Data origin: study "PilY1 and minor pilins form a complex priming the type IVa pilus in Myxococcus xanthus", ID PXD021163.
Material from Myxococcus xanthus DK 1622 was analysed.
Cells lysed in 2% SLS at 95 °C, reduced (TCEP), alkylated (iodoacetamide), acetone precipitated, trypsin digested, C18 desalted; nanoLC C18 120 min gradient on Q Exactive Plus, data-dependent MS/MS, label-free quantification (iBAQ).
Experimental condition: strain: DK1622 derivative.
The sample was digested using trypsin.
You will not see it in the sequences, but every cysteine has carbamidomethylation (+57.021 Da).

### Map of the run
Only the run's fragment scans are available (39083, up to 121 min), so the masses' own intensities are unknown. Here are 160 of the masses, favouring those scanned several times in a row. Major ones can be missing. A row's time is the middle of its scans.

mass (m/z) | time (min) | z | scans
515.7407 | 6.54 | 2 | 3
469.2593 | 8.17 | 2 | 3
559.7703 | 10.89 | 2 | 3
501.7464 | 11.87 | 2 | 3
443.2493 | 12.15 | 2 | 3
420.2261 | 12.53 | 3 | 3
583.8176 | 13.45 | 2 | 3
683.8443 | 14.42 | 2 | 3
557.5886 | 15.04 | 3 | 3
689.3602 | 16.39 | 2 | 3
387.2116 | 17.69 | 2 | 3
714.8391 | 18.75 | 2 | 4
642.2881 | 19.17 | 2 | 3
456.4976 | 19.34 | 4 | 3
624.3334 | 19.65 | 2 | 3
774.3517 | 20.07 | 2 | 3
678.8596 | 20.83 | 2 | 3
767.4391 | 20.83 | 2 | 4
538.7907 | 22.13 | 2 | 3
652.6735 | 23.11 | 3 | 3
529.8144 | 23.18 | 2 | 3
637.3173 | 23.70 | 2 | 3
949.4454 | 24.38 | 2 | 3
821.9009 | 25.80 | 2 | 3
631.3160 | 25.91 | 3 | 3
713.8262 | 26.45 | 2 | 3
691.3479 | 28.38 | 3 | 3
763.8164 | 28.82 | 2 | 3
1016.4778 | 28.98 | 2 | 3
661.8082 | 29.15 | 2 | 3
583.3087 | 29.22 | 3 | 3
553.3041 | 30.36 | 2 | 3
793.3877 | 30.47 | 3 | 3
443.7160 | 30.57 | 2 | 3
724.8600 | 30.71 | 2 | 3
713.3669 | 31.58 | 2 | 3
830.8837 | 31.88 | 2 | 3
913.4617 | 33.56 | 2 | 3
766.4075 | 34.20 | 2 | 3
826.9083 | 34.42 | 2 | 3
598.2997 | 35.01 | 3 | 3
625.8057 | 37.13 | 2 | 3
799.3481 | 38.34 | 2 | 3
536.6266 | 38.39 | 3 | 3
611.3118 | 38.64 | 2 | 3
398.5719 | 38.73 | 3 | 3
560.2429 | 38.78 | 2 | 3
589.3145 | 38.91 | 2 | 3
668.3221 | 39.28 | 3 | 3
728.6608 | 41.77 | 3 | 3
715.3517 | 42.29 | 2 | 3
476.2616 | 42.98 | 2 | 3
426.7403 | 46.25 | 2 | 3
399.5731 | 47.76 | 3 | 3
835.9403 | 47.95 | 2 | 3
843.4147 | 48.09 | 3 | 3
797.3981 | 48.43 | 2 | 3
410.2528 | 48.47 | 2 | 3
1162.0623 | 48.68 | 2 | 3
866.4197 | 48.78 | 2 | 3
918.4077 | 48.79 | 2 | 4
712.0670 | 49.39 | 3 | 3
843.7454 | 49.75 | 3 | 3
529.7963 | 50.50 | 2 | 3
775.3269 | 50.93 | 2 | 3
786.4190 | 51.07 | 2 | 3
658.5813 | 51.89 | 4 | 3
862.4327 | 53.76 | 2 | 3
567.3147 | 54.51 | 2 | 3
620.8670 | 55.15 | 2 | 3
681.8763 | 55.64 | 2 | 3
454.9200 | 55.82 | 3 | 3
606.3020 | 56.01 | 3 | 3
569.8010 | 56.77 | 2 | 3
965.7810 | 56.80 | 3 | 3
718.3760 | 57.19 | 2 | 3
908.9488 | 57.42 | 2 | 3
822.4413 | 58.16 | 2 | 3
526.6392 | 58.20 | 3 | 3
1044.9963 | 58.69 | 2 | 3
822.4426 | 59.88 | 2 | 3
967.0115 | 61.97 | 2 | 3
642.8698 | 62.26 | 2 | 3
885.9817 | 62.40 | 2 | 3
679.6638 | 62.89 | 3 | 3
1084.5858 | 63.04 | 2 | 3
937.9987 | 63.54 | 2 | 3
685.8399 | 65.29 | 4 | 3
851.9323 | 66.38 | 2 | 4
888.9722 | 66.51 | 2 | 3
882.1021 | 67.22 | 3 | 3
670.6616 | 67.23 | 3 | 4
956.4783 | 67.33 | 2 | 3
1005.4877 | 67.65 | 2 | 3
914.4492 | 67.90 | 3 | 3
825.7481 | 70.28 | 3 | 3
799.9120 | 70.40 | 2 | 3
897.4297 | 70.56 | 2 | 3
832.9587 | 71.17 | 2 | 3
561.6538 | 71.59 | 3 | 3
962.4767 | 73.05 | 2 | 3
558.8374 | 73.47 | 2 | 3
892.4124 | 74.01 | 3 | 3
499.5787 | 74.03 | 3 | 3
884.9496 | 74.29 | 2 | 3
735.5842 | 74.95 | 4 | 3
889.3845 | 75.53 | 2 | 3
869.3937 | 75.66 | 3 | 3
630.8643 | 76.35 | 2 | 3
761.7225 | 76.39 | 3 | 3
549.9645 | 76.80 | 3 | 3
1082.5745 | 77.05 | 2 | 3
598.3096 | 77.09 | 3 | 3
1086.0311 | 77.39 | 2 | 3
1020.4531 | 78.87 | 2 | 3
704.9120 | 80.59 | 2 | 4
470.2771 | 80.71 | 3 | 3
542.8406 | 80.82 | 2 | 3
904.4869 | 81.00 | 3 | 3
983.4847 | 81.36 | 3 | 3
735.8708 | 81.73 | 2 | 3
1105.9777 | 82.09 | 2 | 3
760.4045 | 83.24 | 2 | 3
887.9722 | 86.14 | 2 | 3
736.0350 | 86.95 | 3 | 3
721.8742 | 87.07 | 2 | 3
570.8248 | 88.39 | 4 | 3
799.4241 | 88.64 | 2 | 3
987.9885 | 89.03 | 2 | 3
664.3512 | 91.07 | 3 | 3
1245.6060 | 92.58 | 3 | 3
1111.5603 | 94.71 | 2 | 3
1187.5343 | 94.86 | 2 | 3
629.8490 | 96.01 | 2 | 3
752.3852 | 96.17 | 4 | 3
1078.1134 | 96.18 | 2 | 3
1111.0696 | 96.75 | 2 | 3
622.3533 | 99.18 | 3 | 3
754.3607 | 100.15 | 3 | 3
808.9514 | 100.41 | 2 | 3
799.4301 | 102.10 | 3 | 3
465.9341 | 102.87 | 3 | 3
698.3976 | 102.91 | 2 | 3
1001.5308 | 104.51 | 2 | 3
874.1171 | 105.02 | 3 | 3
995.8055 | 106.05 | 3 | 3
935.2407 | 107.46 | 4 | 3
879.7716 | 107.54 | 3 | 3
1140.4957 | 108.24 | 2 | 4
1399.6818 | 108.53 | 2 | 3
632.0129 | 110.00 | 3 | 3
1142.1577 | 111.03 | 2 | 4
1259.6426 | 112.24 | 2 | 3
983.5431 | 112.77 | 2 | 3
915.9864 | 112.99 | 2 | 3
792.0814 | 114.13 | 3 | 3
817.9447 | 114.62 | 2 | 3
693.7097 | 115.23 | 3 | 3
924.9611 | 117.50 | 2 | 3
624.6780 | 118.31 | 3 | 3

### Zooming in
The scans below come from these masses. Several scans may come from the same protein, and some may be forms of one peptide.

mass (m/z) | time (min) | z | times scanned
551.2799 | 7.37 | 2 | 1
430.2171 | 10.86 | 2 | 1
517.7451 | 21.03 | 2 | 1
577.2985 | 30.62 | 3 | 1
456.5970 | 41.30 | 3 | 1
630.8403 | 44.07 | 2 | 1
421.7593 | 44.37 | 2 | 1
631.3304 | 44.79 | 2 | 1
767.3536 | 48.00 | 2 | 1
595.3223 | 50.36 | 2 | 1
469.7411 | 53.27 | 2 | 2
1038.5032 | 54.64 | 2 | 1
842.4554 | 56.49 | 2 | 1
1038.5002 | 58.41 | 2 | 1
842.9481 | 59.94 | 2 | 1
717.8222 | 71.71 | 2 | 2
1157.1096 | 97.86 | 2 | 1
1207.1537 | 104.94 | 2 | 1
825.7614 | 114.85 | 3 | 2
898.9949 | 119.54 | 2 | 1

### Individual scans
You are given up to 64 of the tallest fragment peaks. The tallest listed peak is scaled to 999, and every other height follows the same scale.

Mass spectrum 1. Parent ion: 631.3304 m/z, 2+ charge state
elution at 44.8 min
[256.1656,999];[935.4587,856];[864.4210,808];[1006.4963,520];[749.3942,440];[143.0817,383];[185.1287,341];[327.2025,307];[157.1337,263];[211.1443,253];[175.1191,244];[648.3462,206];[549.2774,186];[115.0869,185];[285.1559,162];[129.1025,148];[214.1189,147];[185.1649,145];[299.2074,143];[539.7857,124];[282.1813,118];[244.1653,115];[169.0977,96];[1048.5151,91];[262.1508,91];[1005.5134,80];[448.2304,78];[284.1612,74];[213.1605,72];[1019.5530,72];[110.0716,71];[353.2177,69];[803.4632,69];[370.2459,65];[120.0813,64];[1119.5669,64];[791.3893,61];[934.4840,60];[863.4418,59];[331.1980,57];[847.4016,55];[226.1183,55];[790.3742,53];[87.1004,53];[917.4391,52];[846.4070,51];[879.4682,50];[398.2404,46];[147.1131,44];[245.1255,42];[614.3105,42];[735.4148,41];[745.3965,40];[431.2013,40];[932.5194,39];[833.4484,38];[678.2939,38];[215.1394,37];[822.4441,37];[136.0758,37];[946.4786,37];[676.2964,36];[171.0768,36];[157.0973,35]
Assigned peaks: 175.12 y_1 +R; 262.15 y_2 +S; 448.23 y_3 +W; 549.28 y_4 +T; 648.35 y_5 +V; 749.39 y_6 +T; 864.42 y_7 +N[+0.9840]; 935.46 y_8 +A; 1006.50 y_9 +A; 143.08 b_2 +AA; 256.17 b_3 +L; 327.20 b_4 +A; 398.24 b_5 +A; 614.31 b_7 +N[+0.9840]T; 245.13 y_2-NH3; 431.20 y_3-NH3; 846.41 y_7-H2O; 847.40 y_7-NH3; 917.44 y_8-H2O; 115.09 a_2; 299.21 a_4; 370.25 a_5; 157.13 internal-AL-CO; 185.13 internal-AL
Best hit: AALAAN[+0.9840]TVTWSR (confident)

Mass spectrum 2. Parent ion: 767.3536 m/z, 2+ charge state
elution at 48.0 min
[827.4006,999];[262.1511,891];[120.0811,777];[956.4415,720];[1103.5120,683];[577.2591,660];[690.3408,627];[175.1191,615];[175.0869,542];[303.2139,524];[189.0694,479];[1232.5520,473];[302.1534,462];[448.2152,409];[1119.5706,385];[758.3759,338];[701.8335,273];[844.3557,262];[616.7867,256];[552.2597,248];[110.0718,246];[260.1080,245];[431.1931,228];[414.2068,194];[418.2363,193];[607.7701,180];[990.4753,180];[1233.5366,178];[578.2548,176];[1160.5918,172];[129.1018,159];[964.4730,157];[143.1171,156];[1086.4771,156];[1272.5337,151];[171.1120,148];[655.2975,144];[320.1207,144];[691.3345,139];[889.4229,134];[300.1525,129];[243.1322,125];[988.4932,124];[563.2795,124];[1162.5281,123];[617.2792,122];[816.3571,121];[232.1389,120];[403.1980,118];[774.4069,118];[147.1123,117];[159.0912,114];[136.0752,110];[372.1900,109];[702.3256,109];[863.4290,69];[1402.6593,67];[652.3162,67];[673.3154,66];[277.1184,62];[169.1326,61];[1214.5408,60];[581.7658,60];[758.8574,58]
Assigned peaks: 175.12 y_1 +R; 262.15 y_2 +S; 448.22 y_4 +GE; 577.26 y_5 +E; 690.34 y_6 +I; 827.40 y_7 +H; 414.21 y_7²⁺; 956.44 y_8 +E; 1103.51 y_9 +F; 552.26 y_9²⁺; 1232.55 y_10 +E; 616.79 y_10²⁺; 673.32 y_11²⁺ +I; 1402.66 y_12 +G; 701.83 y_12²⁺; 189.07 b_2 +MG; 302.15 b_3 +I; 431.19 b_4 +E; 1214.54 y_10-H2O; 607.77 y_10-H2O²⁺; 403.20 a_4; 143.12 internal-GI-CO; 171.11 internal-GI; 243.13 internal-IE; 277.12 internal-EF; 110.07 imm(H); 120.08 imm(F)
Best hit: MGIEFEHIEGESR (confident)

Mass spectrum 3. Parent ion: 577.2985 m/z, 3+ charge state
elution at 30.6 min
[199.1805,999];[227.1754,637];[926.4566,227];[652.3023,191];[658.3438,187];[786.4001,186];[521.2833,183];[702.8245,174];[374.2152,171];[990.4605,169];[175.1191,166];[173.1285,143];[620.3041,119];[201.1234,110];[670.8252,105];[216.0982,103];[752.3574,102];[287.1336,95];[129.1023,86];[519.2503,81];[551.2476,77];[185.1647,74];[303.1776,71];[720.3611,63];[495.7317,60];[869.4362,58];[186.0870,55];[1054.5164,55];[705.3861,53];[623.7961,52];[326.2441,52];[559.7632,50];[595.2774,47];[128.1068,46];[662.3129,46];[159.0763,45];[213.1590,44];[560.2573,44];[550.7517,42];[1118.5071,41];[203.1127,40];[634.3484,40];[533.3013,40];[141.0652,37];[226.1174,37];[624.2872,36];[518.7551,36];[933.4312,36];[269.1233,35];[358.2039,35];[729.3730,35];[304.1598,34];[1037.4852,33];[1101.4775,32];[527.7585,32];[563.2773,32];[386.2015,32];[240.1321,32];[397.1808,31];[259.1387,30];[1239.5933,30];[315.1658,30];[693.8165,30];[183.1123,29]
Assigned peaks: 175.12 y_1 +R; 303.18 y_2 +Q; 374.22 y_3 +A; 521.28 y_4 +F; 658.34 y_5 +H; 729.37 y_6 +A; 786.40 y_7 +G; 933.43 y_8 +M[+15.9949]; 990.46 y_9 +G; 495.73 y_9²⁺; 1118.51 y_10 +Q; 559.76 y_10²⁺; 595.28 y_11²⁺ +A; 623.80 y_12²⁺ +G; 652.30 y_13²⁺ +G; 702.82 y_14²⁺ +T; 752.36 y_15²⁺ +V; 227.18 b_2 +II; 326.24 b_3 +V; 869.44 y_8-CH4SO; 926.46 y_9-CH4SO; 1054.52 y_10-CH4SO; 1101.48 y_10-NH3; 527.76 y_10-CH4SO²⁺; 551.25 y_10-NH3²⁺; 563.28 y_11-CH4SO²⁺; 1239.59 y_13-CH4SO; 620.30 y_13-CH4SO²⁺; 670.83 y_14-CH4SO²⁺; 693.82 y_14-H2O²⁺; 720.36 y_15-CH4SO²⁺; 199.18 a_2; 141.07 internal-TG-H2O; 159.08 internal-TG; 173.13 internal-VT-CO; 183.11 internal-VT-H2O; 185.16 internal-IV-CO; 186.09 internal-QG; 201.12 internal-VT; 213.16 internal-IV; 216.10 internal-TGG; 287.13 internal-TGGA; 315.17 internal-VTGG
Best hit: IIVTGGAQGM[+15.9949]GAHFAQR (confident)

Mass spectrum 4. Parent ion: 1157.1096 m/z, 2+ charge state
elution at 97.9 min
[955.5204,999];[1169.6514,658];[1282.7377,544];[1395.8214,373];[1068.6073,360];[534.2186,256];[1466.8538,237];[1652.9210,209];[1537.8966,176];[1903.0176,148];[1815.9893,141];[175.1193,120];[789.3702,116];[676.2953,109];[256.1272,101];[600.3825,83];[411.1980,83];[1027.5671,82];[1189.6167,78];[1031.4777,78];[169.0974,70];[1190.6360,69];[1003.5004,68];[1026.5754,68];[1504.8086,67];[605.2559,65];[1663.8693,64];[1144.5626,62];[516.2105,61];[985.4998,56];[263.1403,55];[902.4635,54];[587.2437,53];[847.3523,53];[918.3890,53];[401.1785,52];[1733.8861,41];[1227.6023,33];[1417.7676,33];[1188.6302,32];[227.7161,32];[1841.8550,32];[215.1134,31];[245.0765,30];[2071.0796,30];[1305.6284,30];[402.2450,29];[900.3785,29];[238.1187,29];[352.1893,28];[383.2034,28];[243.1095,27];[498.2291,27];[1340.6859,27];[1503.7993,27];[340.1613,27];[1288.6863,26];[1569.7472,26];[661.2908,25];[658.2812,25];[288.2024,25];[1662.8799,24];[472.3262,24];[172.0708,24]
Assigned peaks: 175.12 y_1 +R; 288.20 y_2 +L; 472.33 y_4 +AL; 600.38 y_5 +Q; 955.52 y_8 +PEE; 1068.61 y_9 +L; 1169.65 y_10 +T; 1282.74 y_11 +L; 1395.82 y_12 +L; 1466.85 y_13 +A; 1537.90 y_14 +A; 1652.92 y_15 +D; 1815.99 y_16 +Y; 1903.02 y_17 +S; 172.07 b_3 +GGG; 243.11 b_4 +A; 340.16 b_5 +P; 411.20 b_6 +A; 498.23 b_7 +S; 661.29 b_8 +Y; 847.35 b_10 +DA; 918.39 b_11 +A; 1031.48 b_12 +L; 1144.56 b_13 +L; 900.38 b_11-H2O; 1227.60 b_14-H2O; 1340.69 b_15-H2O; 215.11 a_4; 383.20 a_6; 169.10 internal-AP; 238.12 internal-PAS-H2O; 256.13 internal-PAS; 534.22 internal-PASYD; 605.26 internal-PASYDA
Best hit: GGGAPASYDAALLTLPEEQALLR (confident)

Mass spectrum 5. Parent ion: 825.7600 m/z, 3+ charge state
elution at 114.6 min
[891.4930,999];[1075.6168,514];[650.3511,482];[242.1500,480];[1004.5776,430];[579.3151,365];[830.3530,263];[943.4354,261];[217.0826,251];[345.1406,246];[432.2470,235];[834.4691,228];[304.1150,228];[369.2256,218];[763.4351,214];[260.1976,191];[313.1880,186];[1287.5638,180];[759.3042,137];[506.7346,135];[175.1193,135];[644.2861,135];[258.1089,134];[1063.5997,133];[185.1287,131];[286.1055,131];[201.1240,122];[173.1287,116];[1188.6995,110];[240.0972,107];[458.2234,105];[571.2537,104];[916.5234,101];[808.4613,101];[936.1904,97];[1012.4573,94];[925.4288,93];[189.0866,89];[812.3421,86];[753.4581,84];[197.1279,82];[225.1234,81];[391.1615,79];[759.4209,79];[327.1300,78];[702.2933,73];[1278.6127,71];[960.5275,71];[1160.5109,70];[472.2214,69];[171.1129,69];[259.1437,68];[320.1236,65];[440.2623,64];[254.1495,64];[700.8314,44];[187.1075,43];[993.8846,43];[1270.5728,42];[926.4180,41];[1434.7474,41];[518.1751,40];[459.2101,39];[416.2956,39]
Assigned peaks: 260.20 y_2 +LK; 432.25 y_4 +GD; 579.32 y_5 +F; 650.35 y_6 +A; 763.44 y_7 +I; 834.47 y_8 +A; 891.49 y_9 +G; 1004.58 y_10 +L; 1075.62 y_11 +A; 1188.70 y_12 +I; 242.15 b_2 +IQ; 458.22 b_4 +TD; 644.29 b_6 +DA; 830.35 b_8 +DA; 943.44 b_9 +L; 1287.56 b_12 +SEQ; 225.12 b_2-NH3; 812.34 b_8-H2O; 925.43 b_9-H2O; 926.42 b_9-NH3; 1012.46 b_10-H2O; 171.11 internal-LG; 173.13 internal-LS-CO; 185.13 internal-AL; 189.09 internal-TD-CO; 201.12 internal-LS; 217.08 internal-TD; 240.10 internal-EQ-H2O; 258.11 internal-EQ; 313.19 internal-QIA; 320.12 internal-FGD; 327.13 internal-QTD-H2O; 345.14 internal-QTD; 391.16 internal-AFGD
Best hit: IQTDDADALSEQIALGAIAFGDLK (confident)

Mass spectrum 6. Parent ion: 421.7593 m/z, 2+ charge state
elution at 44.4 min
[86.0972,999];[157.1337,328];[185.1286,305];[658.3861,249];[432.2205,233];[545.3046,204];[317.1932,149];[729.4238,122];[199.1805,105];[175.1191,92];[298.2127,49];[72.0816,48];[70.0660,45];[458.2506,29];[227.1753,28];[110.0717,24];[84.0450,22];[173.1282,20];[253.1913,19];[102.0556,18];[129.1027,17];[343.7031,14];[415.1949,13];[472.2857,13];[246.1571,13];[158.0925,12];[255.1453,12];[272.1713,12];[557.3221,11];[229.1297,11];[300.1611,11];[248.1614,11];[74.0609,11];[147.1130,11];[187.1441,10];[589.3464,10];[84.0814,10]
Assigned peaks: 175.12 y_1 +R; 246.16 y_2 +A; 317.19 y_3 +A; 432.22 y_4 +D; 545.30 y_5 +I; 658.39 y_6 +L; 729.42 y_7 +A; 185.13 b_2 +LA; 298.21 b_3 +L; 158.09 y_1-NH3; 229.13 y_2-NH3; 415.19 y_4-NH3; 157.13 a_2; 199.18 internal-LI-CO; 227.18 internal-LI; 86.10 imm(L/I)
Best hit: LALIDAAR (confident)

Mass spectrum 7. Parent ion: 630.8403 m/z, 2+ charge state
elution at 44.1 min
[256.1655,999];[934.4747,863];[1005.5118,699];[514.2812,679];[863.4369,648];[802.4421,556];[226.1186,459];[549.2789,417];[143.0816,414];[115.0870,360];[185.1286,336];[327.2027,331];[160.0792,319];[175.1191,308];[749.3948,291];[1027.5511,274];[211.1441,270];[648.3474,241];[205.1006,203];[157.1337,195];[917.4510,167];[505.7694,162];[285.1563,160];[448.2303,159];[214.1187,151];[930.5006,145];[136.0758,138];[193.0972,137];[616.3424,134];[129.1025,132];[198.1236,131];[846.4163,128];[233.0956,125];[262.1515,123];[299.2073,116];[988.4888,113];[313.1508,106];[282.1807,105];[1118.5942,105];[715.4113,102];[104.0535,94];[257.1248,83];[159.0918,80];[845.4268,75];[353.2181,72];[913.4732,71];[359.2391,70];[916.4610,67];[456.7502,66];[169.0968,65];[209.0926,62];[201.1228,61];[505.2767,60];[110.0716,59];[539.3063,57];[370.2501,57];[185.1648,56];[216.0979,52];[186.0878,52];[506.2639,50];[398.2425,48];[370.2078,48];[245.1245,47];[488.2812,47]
Compared with scan 1, this peptide measures about 0.98 Da lighter. Recurring here: that scan's b_4, b_5, y_1, y_2, y_3, y_4, y_5 and y_6. Moved by the same mass: that scan's y_7 to 863.44, y_8 to 934.47, y_9 to 1005.51.
Assigned peaks: 175.12 y_1 +R; 262.15 y_2 +S; 448.23 y_3 +W; 549.28 y_4 +T; 648.35 y_5 +V; 749.39 y_6 +T; 863.44 y_7 +N; 934.47 y_8 +A; 1005.51 y_9 +A; 1118.59 y_10 +L; 143.08 b_2 +AA; 256.17 b_3 +L; 327.20 b_4 +A; 398.24 b_5 +A; 245.12 y_2-NH3; 845.43 y_7-H2O; 846.42 y_7-NH3; 916.46 y_8-H2O; 917.45 y_8-NH3; 988.49 y_9-NH3; 115.09 a_2; 299.21 a_4; 157.13 internal-AL-CO; 185.13 internal-AL; 186.09 internal-AN; 201.12 internal-TV; 216.10 internal-NT; 257.12 internal-AAN; 370.21 internal-LAAN; 159.09 imm(W)
Best hit: AALAANTVTWSR (confident)

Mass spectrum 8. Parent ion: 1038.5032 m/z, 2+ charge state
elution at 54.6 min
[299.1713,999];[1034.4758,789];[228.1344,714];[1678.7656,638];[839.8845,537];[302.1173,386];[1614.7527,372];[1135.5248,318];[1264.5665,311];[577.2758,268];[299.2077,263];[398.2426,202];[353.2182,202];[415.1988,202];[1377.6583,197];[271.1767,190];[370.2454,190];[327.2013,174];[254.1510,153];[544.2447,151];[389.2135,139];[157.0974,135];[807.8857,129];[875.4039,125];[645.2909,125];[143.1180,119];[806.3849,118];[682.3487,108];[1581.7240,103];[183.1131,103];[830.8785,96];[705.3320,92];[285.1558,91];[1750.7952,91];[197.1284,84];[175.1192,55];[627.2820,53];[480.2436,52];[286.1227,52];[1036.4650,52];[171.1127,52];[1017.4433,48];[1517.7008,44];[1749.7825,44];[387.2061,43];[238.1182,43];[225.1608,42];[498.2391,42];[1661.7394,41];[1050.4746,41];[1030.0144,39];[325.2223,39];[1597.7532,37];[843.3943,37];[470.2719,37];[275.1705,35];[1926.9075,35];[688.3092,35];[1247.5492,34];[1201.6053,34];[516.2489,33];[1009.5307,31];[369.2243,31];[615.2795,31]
Assigned peaks: 275.17 y_2 +QK; 389.21 y_3 +N; 577.28 y_5 +GM; 705.33 y_6 +Q; 806.38 y_7 +T; 1034.48 y_9 +PM; 1135.52 y_10 +T; 1264.57 y_11 +E; 1377.66 y_12 +I; 1581.72 y_14 +GM[+15.9949]; 1678.77 y_15 +P; 839.88 y_15²⁺; 1749.78 y_16 +A; 875.40 y_16²⁺; 157.10 b_2 +VG; 228.13 b_3 +A; 327.20 b_4 +V; 398.24 b_5 +A; 688.31 y_6-NH3; 1017.44 y_9-NH3; 1247.55 y_11-NH3; 1517.70 y_14-CH4SO; 1614.75 y_15-CH4SO; 1661.74 y_15-NH3; 807.89 y_15-CH4SO²⁺; 830.88 y_15-H2O²⁺; 299.21 a_4; 370.25 a_5; 143.12 internal-AV-CO; 171.11 internal-AV; 299.17 internal-GAVA; 302.12 internal-PGM[+15.9949]; 415.20 internal-PGM[+15.9949]I; 544.24 internal-PGM[+15.9949]IE; 645.29 internal-PGM[+15.9949]IET; 1750.80 y_16+i
Best hit: VGAVAPGM[+15.9949]IETPMTQGMNQK (confident)

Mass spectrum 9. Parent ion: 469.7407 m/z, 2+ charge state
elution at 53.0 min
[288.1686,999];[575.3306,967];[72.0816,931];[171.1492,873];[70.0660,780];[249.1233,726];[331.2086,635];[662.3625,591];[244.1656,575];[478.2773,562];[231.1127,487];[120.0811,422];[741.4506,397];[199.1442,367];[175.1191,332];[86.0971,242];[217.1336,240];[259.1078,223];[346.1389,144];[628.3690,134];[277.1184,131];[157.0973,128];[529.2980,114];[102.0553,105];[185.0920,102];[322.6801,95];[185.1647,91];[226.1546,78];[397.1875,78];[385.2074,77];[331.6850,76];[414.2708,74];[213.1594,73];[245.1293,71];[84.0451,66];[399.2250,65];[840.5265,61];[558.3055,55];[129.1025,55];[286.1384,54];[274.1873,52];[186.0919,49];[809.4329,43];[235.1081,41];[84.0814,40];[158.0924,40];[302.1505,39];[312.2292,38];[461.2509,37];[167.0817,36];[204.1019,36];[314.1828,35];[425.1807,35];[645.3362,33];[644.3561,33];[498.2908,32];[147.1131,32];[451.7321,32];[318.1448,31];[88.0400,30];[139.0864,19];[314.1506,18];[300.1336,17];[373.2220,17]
Assigned peaks: 175.12 y_1 +R; 274.19 y_2 +V; 331.21 y_3 +G; 478.28 y_4 +F; 575.33 y_5 +P; 288.17 y_5²⁺; 662.36 y_6 +S; 331.69 y_6²⁺; 809.43 y_7 +F; 277.12 b_2 +EF; 158.09 y_1-NH3; 314.18 y_3-NH3; 461.25 y_4-NH3; 558.31 y_5-NH3; 644.36 y_6-H2O; 645.34 y_6-NH3; 322.68 y_6-H2O²⁺; 259.11 b_2-H2O; 346.14 b_3-H2O; 102.06 a_1; 249.12 a_2; 129.10 internal-GV-CO; 157.10 internal-GV; 167.08 internal-SP-H2O; 185.09 internal-SP; 217.13 internal-PF-CO; 235.11 internal-FS; 245.13 internal-PF; 302.15 internal-PFG; 70.07 imm(P); 72.08 imm(V); 84.05 imm(E-H2O); 120.08 imm(F)
Best hit: EFSPFGVR (confident)

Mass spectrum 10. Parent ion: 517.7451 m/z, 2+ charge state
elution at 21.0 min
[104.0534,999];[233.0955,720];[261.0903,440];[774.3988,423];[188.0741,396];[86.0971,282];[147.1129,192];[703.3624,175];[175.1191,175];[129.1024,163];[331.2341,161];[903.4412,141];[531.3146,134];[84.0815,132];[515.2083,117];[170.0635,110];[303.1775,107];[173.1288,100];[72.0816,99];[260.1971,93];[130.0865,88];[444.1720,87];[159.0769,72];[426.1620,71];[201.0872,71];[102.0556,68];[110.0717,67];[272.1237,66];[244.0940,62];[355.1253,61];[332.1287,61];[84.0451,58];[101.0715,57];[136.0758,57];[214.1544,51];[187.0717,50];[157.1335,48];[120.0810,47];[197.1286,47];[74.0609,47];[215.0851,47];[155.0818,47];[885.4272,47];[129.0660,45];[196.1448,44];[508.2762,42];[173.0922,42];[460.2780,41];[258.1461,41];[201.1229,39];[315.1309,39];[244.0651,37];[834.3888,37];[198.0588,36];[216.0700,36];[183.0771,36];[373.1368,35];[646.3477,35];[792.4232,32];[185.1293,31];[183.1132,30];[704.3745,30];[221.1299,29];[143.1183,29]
Assigned peaks: 147.11 y_1 +K; 260.20 y_2 +L; 331.23 y_3 +A; 460.28 y_4 +E; 531.31 y_5 +A; 646.35 y_6 +D; 703.36 y_7 +G; 774.40 y_8 +A; 903.44 y_9 +E; 261.09 b_2 +ME; 332.13 b_3 +A; 129.10 y_1-H2O; 130.09 y_1-NH3; 885.43 y_9-H2O; 233.10 a_2; 101.07 internal-AG-CO; 129.07 internal-AG; 157.13 internal-AL-CO; 159.08 internal-DA-CO; 173.09 internal-EA-CO; 183.08 internal-EA-H2O; 185.13 internal-AL; 187.07 internal-DA; 201.09 internal-EA; 244.09 internal-AGD; 272.12 internal-AEA; 315.13 internal-AGDA; 373.14 internal-EAGD; 84.05 imm(E-H2O); 84.08 imm(K-NH3); 86.10 imm(L/I); 102.06 imm(E); 104.05 imm(M)
Best hit: MEAGDAEALK (confident)

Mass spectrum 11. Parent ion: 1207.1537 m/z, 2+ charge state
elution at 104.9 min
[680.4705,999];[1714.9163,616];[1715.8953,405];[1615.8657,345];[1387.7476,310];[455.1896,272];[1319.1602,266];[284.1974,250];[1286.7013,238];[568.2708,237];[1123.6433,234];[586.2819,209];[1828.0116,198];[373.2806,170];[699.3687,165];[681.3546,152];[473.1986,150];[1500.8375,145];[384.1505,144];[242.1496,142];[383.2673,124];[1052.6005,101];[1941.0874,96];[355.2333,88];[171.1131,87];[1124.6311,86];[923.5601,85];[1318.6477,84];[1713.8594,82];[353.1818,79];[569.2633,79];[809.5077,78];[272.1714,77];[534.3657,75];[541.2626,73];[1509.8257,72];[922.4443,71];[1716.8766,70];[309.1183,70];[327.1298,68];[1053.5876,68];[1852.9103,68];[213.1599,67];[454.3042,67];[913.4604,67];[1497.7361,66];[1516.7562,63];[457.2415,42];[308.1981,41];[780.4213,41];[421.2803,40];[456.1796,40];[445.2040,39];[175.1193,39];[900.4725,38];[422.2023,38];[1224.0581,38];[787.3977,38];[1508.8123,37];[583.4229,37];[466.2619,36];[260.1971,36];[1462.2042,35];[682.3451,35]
Assigned peaks: 260.20 y_2 +LK; 373.28 y_3 +L; 583.42 y_5 +PI; 680.47 y_6 +P; 809.51 y_7 +E; 923.56 y_8 +N; 1052.60 y_9 +E; 1123.64 y_10 +A; 1286.70 y_11 +Y; 1387.75 y_12 +T; 1500.84 y_13 +L; 1615.87 y_14 +D; 1714.92 y_15 +V; 1828.01 y_16 +I; 1941.09 y_17 +L; 473.20 b_5; 586.28 b_6 +L; 699.37 b_7 +I; 913.46 b_9 +VD; 327.13 b_3-H2O; 384.15 b_4-H2O; 455.19 b_5-H2O; 456.18 b_5-NH3; 568.27 b_6-H2O; 569.26 b_6-NH3; 681.35 b_7-H2O; 682.35 b_7-NH3; 780.42 b_8-H2O; 445.20 a_5; 213.16 internal-IV; 242.15 internal-GAL; 308.20 internal-PPI; 355.23 internal-GALI; 421.28 internal-PPIL; 534.37 internal-PPILL
Best hit: ESQGALIVDLTYAENEPPILLK (confident)

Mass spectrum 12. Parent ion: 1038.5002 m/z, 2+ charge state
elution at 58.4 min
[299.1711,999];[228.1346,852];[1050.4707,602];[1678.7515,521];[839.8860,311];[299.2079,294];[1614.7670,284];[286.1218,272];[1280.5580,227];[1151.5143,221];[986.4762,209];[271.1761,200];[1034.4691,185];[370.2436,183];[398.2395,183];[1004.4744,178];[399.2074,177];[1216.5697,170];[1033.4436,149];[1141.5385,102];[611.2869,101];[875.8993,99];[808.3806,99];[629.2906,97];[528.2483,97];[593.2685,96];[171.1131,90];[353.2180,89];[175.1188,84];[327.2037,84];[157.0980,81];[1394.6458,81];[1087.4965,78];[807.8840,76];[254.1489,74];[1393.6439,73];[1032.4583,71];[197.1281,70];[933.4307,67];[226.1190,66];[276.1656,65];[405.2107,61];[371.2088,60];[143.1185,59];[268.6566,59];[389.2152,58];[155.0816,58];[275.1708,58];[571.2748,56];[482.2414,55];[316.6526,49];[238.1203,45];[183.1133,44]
Same precursor as scan 8, but 4 min later. A modification may sit on another residue here, which would move the fragments between the two sites. Shared peaks include that scan's b_2, b_3, b_4, b_5, y_2, y_3, y_15 and y_15²⁺.
Assigned peaks: 275.17 y_2 +QK; 389.22 y_3 +N; 593.27 y_5 +GM[+15.9949]; 1050.47 y_9; 1151.51 y_10 +T; 1280.56 y_11 +E; 1393.64 y_12 +I; 1678.75 y_15 +PGM; 839.89 y_15²⁺; 157.10 b_2 +VG; 228.13 b_3 +A; 327.20 b_4 +V; 398.24 b_5 +A; 986.48 y_9-CH4SO; 1032.46 y_9-H2O; 1033.44 y_9-NH3; 1216.57 y_11-CH4SO; 1614.77 y_15-CH4SO; 807.88 y_15-CH4SO²⁺; 299.21 a_4; 370.24 a_5; 143.12 internal-AV-CO; 155.08 internal-PG; 171.11 internal-AV; 226.12 internal-APG; 286.12 internal-PGM; 299.17 internal-GAVA; 399.21 internal-PGMI; 528.25 internal-PGMIE; 808.38 y_15-CH4SO²⁺+i; 1394.65 y_12+i
Best hit: VGAVAPGMIETPMTQGM[+15.9949]NQK (fairly confident)

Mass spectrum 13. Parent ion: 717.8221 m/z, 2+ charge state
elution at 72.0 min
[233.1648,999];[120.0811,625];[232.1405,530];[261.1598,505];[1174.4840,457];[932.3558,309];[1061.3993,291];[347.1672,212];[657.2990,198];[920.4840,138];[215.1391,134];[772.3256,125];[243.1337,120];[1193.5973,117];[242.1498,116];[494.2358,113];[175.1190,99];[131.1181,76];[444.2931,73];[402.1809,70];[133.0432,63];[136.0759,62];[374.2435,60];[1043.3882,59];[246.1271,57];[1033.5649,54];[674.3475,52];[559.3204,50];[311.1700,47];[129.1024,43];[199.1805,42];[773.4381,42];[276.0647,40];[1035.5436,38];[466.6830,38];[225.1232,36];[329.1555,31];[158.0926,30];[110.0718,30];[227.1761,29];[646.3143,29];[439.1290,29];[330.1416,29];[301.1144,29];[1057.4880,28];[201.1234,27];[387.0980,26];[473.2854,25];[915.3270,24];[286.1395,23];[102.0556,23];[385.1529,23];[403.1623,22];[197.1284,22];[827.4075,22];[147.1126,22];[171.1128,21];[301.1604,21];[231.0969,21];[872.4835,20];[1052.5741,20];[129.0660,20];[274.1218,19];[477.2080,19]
Assigned peaks: 175.12 y_1 +R; 232.14 y_2 +G; 347.17 y_3 +N[+0.9840]; 494.24 y_4 +F; 657.30 y_5 +Y; 329.16 y_5²⁺; 772.33 y_6 +D; 932.36 y_7 +C; 466.68 y_7²⁺; 1061.40 y_8 +E; 1174.48 y_9 +L; 261.16 b_2 +FI; 374.24 b_3 +L; 158.09 y_1-NH3; 330.14 y_3-NH3; 477.21 y_4-NH3; 915.33 y_7-NH3; 1043.39 y_8-H2O; 233.16 a_2; 199.18 internal-IL-CO; 215.14 internal-LE-CO; 225.12 internal-LE-H2O; 227.18 internal-IL; 243.13 internal-LE; 276.06 internal-CD; 385.15 internal-LEC-H2O; 403.16 internal-LEC; 439.13 internal-CDY; 102.06 imm(E); 120.08 imm(F); 133.04 imm(C(cam)); 136.08 imm(Y)
Best hit: FILECDYFN[+0.9840]GR (confident)

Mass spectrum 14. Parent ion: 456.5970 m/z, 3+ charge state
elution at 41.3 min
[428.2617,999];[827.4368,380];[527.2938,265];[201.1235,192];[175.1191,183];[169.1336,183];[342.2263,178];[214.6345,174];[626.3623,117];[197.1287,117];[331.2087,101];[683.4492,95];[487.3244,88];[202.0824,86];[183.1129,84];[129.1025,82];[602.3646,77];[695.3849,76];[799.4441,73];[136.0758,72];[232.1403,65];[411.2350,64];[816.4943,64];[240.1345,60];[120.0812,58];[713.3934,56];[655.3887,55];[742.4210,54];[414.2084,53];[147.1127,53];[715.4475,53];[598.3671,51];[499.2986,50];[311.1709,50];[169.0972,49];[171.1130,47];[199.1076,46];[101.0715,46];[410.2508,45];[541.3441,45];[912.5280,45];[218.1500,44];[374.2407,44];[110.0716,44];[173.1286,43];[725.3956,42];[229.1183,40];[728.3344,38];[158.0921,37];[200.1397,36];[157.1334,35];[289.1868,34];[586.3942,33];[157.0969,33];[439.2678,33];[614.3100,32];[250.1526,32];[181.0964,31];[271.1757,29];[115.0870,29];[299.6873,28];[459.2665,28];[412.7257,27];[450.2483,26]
Assigned peaks: 175.12 y_1 +R; 232.14 y_2 +G; 331.21 y_3 +V; 428.26 y_4 +P; 214.63 y_4²⁺; 541.34 y_5 +I; 271.18 y_5²⁺; 655.39 y_6 +N; 742.42 y_7 +S; 414.21 b_4; 527.29 b_5 +L; 626.36 b_6 +V; 713.39 b_7 +S; 827.44 b_8 +N; 158.09 y_1-NH3; 410.25 y_4-H2O; 411.24 y_4-NH3; 725.40 y_7-NH3; 695.38 b_7-H2O; 499.30 a_5; 598.37 a_6; 799.44 a_8; 129.10 internal-VG-CO; 157.10 internal-VG; 169.13 internal-PV-CO; 197.13 internal-PV; 202.08 internal-SN
Best hit: ARDALVSNIPVGR (confident)

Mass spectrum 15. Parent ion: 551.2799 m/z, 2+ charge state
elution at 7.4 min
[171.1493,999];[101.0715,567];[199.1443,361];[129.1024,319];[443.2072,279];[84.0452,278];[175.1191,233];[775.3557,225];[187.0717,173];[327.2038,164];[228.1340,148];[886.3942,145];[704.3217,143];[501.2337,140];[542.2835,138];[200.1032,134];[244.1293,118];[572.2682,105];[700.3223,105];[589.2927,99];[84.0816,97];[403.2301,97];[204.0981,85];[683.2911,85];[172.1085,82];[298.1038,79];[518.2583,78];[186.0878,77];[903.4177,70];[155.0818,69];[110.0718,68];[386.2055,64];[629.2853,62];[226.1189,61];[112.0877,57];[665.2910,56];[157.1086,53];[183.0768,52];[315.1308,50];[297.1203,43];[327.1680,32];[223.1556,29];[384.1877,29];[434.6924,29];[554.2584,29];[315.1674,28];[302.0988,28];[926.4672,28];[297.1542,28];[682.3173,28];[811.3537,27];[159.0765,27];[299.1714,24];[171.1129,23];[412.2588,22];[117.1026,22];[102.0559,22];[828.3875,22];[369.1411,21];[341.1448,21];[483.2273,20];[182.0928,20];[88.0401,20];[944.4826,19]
Assigned peaks: 175.12 y_1 +R; 589.29 y_5; 775.36 y_7 +EG; 228.13 b_2 +IN; 327.20 b_3 +V; 157.11 y_1-H2O; 572.27 y_5-NH3; 629.29 y_6-NH3; 84.05 imm(E-H2O); 88.04 imm(D); 102.06 imm(E); 112.09 imm(R-NH3)
Best hit: INVEGDDALR (tentative)

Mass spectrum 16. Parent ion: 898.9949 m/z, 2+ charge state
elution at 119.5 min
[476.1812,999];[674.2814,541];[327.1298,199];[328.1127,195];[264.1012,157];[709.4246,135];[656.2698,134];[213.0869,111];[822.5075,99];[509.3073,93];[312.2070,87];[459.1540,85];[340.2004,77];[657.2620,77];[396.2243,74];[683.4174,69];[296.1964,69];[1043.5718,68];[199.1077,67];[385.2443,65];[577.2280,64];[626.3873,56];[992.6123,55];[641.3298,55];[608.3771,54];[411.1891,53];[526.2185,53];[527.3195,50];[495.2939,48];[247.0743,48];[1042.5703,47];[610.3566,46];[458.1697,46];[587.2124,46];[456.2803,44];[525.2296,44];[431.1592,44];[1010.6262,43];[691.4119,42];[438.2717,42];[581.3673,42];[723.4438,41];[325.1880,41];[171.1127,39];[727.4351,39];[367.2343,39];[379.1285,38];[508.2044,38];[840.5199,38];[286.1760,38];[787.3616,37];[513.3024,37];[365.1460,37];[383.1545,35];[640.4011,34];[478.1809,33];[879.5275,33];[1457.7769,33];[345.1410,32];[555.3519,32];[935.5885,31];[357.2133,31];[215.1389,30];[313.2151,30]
Assigned peaks: 264.10 y_2 +NM; 379.13 y_3 +D; 476.18 y_4 +P; 577.23 y_5 +T; 674.28 y_6 +P; 787.36 y_7 +I; 385.24 b_4; 456.28 b_5 +A; 513.30 b_6 +G; 626.39 b_7 +L; 727.44 b_8 +T; 840.52 b_9 +L; 1010.63 b_11 +LG; 247.07 y_2-NH3; 458.17 y_4-H2O; 459.15 y_4-NH3; 656.27 y_6-H2O; 296.20 b_3-H2O; 367.23 b_4-H2O; 438.27 b_5-H2O; 495.29 b_6-H2O; 608.38 b_7-H2O; 709.42 b_8-H2O; 822.51 b_9-H2O; 935.59 b_10-H2O; 992.61 b_11-H2O; 171.11 internal-GL; 199.11 internal-PT; 213.09 internal-PD; 215.14 internal-TL; 286.18 internal-TLA; 327.13 internal-PDN; 357.21 internal-TLAA; 411.19 internal-PTPD; 525.23 internal-PTPDN
Best hit: VTLAAGLTLLGIPTPDNM (confident)

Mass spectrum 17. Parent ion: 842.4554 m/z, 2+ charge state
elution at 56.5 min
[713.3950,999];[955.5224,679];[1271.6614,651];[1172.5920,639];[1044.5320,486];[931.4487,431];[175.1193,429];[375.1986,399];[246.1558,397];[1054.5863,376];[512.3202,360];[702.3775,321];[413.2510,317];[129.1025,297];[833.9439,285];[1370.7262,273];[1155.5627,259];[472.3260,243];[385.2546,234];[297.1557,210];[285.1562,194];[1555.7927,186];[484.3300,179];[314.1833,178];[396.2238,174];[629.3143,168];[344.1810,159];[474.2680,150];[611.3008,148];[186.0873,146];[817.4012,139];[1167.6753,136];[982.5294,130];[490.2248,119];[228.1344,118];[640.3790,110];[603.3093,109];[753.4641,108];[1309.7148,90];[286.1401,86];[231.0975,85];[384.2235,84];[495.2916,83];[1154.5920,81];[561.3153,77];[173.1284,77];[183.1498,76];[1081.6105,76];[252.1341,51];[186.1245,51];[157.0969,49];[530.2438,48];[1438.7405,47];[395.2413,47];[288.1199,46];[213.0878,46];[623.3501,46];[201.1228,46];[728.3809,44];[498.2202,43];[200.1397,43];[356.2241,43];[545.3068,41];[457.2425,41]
Assigned peaks: 175.12 y_1 +R; 246.16 y_2 +A; 375.20 y_3 +E; 490.22 y_4 +D; 603.31 y_5 +L; 702.38 y_6 +V; 817.40 y_7 +D; 931.45 y_8 +N; 1044.53 y_9 +L; 1172.59 y_10 +Q; 1271.66 y_11 +V; 1370.73 y_12 +V; 1555.79 y_14 +GQ; 186.12 b_2 +KG; 314.18 b_3 +Q; 413.25 b_4 +V; 512.32 b_5 +V; 640.38 b_6 +Q; 753.46 b_7 +L; 982.53 b_9 +ND; 1081.61 b_10 +V; 1309.71 b_12 +LD; 1438.74 b_13 +E; 1154.59 y_10-H2O; 1155.56 y_10-NH3; 297.16 b_3-NH3; 395.24 b_4-H2O; 396.22 b_4-NH3; 495.29 b_5-NH3; 623.35 b_6-NH3; 385.25 a_4; 833.94 p-NH3²⁺; 186.09 internal-GQ; 200.14 internal-QV-CO; 228.13 internal-QV; 285.16 internal-GQV; 384.22 internal-GQVV
Best hit: KGQVVQLNDVLDEAR (confident)

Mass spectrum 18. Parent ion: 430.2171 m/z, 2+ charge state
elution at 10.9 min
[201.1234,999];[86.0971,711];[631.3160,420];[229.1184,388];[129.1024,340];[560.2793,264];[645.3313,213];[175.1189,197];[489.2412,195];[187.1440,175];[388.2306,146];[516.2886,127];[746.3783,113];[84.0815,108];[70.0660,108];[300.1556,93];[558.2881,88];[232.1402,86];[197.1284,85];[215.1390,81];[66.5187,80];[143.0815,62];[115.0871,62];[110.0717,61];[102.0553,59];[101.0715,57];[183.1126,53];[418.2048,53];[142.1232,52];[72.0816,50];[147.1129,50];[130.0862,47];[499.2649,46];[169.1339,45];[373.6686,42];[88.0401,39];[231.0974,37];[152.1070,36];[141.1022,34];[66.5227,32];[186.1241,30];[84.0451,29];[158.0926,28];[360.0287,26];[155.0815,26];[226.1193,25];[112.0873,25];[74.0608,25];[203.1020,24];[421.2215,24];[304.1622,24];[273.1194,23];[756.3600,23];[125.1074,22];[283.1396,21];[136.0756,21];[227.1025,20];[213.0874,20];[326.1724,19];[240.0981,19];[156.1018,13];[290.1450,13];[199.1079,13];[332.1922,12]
Assigned peaks: 175.12 y_1 +R; 290.15 y_2 +D; 418.20 y_3 +Q; 489.24 y_4 +A; 560.28 y_5 +A; 631.32 y_6 +A; 229.12 b_2 +DL; 300.16 b_3 +A; 158.09 y_1-NH3; 273.12 y_2-NH3; 88.04 a_1; 201.12 a_2; 115.09 internal-AA-CO; 143.08 internal-AA; 84.05 imm(Q-NH3); 86.10 imm(L/I); 101.07 imm(Q); 112.09 imm(R-NH3)
Best hit: DLAAAQDR (confident)
Apparently also in the isolation window: LTEQGVGR (2+, m/z 430.24): 215.14 b_2; 232.14 y_2; 388.23 y_4; 516.29 y_5; 645.33 y_6; 746.38 y_7

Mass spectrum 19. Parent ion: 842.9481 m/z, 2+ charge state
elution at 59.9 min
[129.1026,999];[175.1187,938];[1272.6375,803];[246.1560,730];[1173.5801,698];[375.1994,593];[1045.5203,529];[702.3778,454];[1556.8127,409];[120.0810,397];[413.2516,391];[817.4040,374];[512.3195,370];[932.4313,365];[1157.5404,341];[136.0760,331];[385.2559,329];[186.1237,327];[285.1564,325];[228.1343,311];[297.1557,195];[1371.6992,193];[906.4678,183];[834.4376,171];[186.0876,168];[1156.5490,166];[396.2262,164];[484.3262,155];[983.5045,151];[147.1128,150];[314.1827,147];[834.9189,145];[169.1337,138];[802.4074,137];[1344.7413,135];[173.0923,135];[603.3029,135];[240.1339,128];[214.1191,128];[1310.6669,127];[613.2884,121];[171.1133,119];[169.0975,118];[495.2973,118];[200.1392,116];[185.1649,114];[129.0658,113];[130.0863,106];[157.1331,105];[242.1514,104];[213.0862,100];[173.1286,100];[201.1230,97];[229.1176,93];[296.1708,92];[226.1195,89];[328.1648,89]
Against scan 17, this peptide measures about 0.99 Da heavier. Recurring here: that scan's b_4, b_5, y_1, y_2, y_3, y_5, y_6 and y_7. Moved by the same mass: scan 17's b_9 to 983.50, y_8 to 932.43, y_9 to 1045.52, y_10 to 1173.58, y_11 to 1272.64.
Assigned peaks: 175.12 y_1 +R; 246.16 y_2 +A; 375.20 y_3 +E; 603.30 y_5 +LD; 702.38 y_6 +V; 817.40 y_7 +D; 932.43 y_8 +N[+0.9840]; 1045.52 y_9 +L; 1173.58 y_10 +Q; 1272.64 y_11 +V; 1371.70 y_12 +V; 1556.81 y_14 +GQ; 186.12 b_2 +KG; 314.18 b_3 +Q; 413.25 b_4 +V; 512.32 b_5 +V; 983.50 b_9; 1156.55 y_10-NH3; 169.10 b_2-NH3; 296.17 b_3-H2O; 297.16 b_3-NH3; 396.23 b_4-NH3; 495.30 b_5-NH3; 385.26 a_4; 484.33 a_5; 834.44 p-NH3²⁺; 186.09 internal-GQ; 200.14 internal-QV-CO; 201.12 internal-LN[+0.9840]-CO; 228.13 internal-QV; 229.12 internal-LN[+0.9840]; 242.15 internal-QL; 285.16 internal-GQV
Best hit: KGQVVQLN[+0.9840]DVLDEAR (confident)

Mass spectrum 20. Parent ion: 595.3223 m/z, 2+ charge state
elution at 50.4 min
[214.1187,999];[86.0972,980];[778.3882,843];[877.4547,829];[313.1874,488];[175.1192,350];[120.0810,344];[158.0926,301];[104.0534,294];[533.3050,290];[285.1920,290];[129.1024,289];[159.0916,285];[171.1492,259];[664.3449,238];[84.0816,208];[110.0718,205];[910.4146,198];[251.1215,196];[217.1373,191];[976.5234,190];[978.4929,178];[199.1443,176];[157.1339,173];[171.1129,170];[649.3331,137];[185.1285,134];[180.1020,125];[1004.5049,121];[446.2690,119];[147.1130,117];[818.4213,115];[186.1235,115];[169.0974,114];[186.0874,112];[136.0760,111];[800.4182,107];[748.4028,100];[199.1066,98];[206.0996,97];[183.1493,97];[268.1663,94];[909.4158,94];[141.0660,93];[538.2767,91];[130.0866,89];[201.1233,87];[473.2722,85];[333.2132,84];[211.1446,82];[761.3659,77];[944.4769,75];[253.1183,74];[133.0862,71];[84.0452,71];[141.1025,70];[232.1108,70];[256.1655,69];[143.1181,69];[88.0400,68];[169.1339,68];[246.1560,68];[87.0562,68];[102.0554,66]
Assigned peaks: 175.12 y_1 +R; 246.16 y_2 +A; 446.27 y_4 +SI; 533.31 y_5 +S; 664.34 y_6 +M; 778.39 y_7 +N; 877.45 y_8 +V; 976.52 y_9 +V; 214.12 b_3 +GGV; 313.19 b_4 +V; 158.09 y_1-NH3; 761.37 y_7-NH3; 87.06 a_2; 186.12 a_3; 285.19 a_4; 157.13 internal-IA-CO; 171.15 internal-VV-CO; 185.13 internal-IA; 199.14 internal-VV; 201.12 internal-SI; 256.17 internal-GVV; 86.10 imm(L/I); 104.05 imm(M)
Best hit: GGVVVNMSSIAR (confident)

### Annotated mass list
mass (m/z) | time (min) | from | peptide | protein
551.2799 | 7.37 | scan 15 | INVEGDDALR (only a guess) | argS (or a close relative), if the peptide is right
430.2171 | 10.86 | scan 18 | DLAAAQDR | argS
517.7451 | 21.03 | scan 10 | MEAGDAEALK | argS
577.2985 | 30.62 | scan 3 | IIVTGGAQGM[+15.9949]GAHFAQR | Oxidoreductase, short chain dehydrogenase/reductase family (Q1DFT0)
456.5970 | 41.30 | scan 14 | ARDALVSNIPVGR | Oxidoreductase, short chain dehydrogenase/reductase family (Q1DFT0)
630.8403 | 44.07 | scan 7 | AALAANTVTWSR | Oxidoreductase, short chain dehydrogenase/reductase family (Q1DFT0)
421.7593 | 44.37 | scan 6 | LALIDAAR | argS
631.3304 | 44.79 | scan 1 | AALAAN[+0.9840]TVTWSR | Oxidoreductase, short chain dehydrogenase/reductase family (Q1DFT0)
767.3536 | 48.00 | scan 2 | MGIEFEHIEGESR | argS
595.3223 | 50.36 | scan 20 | GGVVVNMSSIAR | Oxidoreductase, short chain dehydrogenase/reductase family (Q1DFT0)
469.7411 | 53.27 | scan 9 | EFSPFGVR | Oxidoreductase, short chain dehydrogenase/reductase family (Q1DFT0)
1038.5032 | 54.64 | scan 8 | VGAVAPGM[+15.9949]IETPMTQGMNQK | Oxidoreductase, short chain dehydrogenase/reductase family (Q1DFT0)
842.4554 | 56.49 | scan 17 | KGQVVQLNDVLDEAR | argS
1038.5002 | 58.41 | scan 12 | VGAVAPGMIETPMTQGM[+15.9949]NQK | Oxidoreductase, short chain dehydrogenase/reductase family (Q1DFT0)
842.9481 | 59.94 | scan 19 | KGQVVQLN[+0.9840]DVLDEAR | argS
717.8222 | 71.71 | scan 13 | FILECDYFN[+0.9840]GR | Oxidoreductase, short chain dehydrogenase/reductase family (Q1DFT0)
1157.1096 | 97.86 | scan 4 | GGGAPASYDAALLTLPEEQALLR | argS
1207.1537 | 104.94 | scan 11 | ESQGALIVDLTYAENEPPILLK | argS
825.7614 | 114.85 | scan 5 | IQTDDADALSEQIALGAIAFGDLK | argS
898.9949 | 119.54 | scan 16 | VTLAAGLTLLGIPTPDNM | argS

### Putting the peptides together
- Scans 1, 3, 7, 8, 9, 12, 13, 14 and 20: 7 peptides of Oxidoreductase, short chain dehydrogenase/reductase family (MXAN_0211, Q1DFT0). These scans cover residues 8-24, 138-149, 163-215 and 228-238 of its 248 residues.
- Scans 2, 4, 5, 6, 10, 11, 16, 17, 18 and 19: 9 peptides of Arginine--tRNA ligase (argS, Q1D785). These scans cover residues 219-228, 248-260, 280-301, 313-320, 374-388, 404-427, 466-488 and 548-573 of its 573 residues. Scan 15 may belong here too.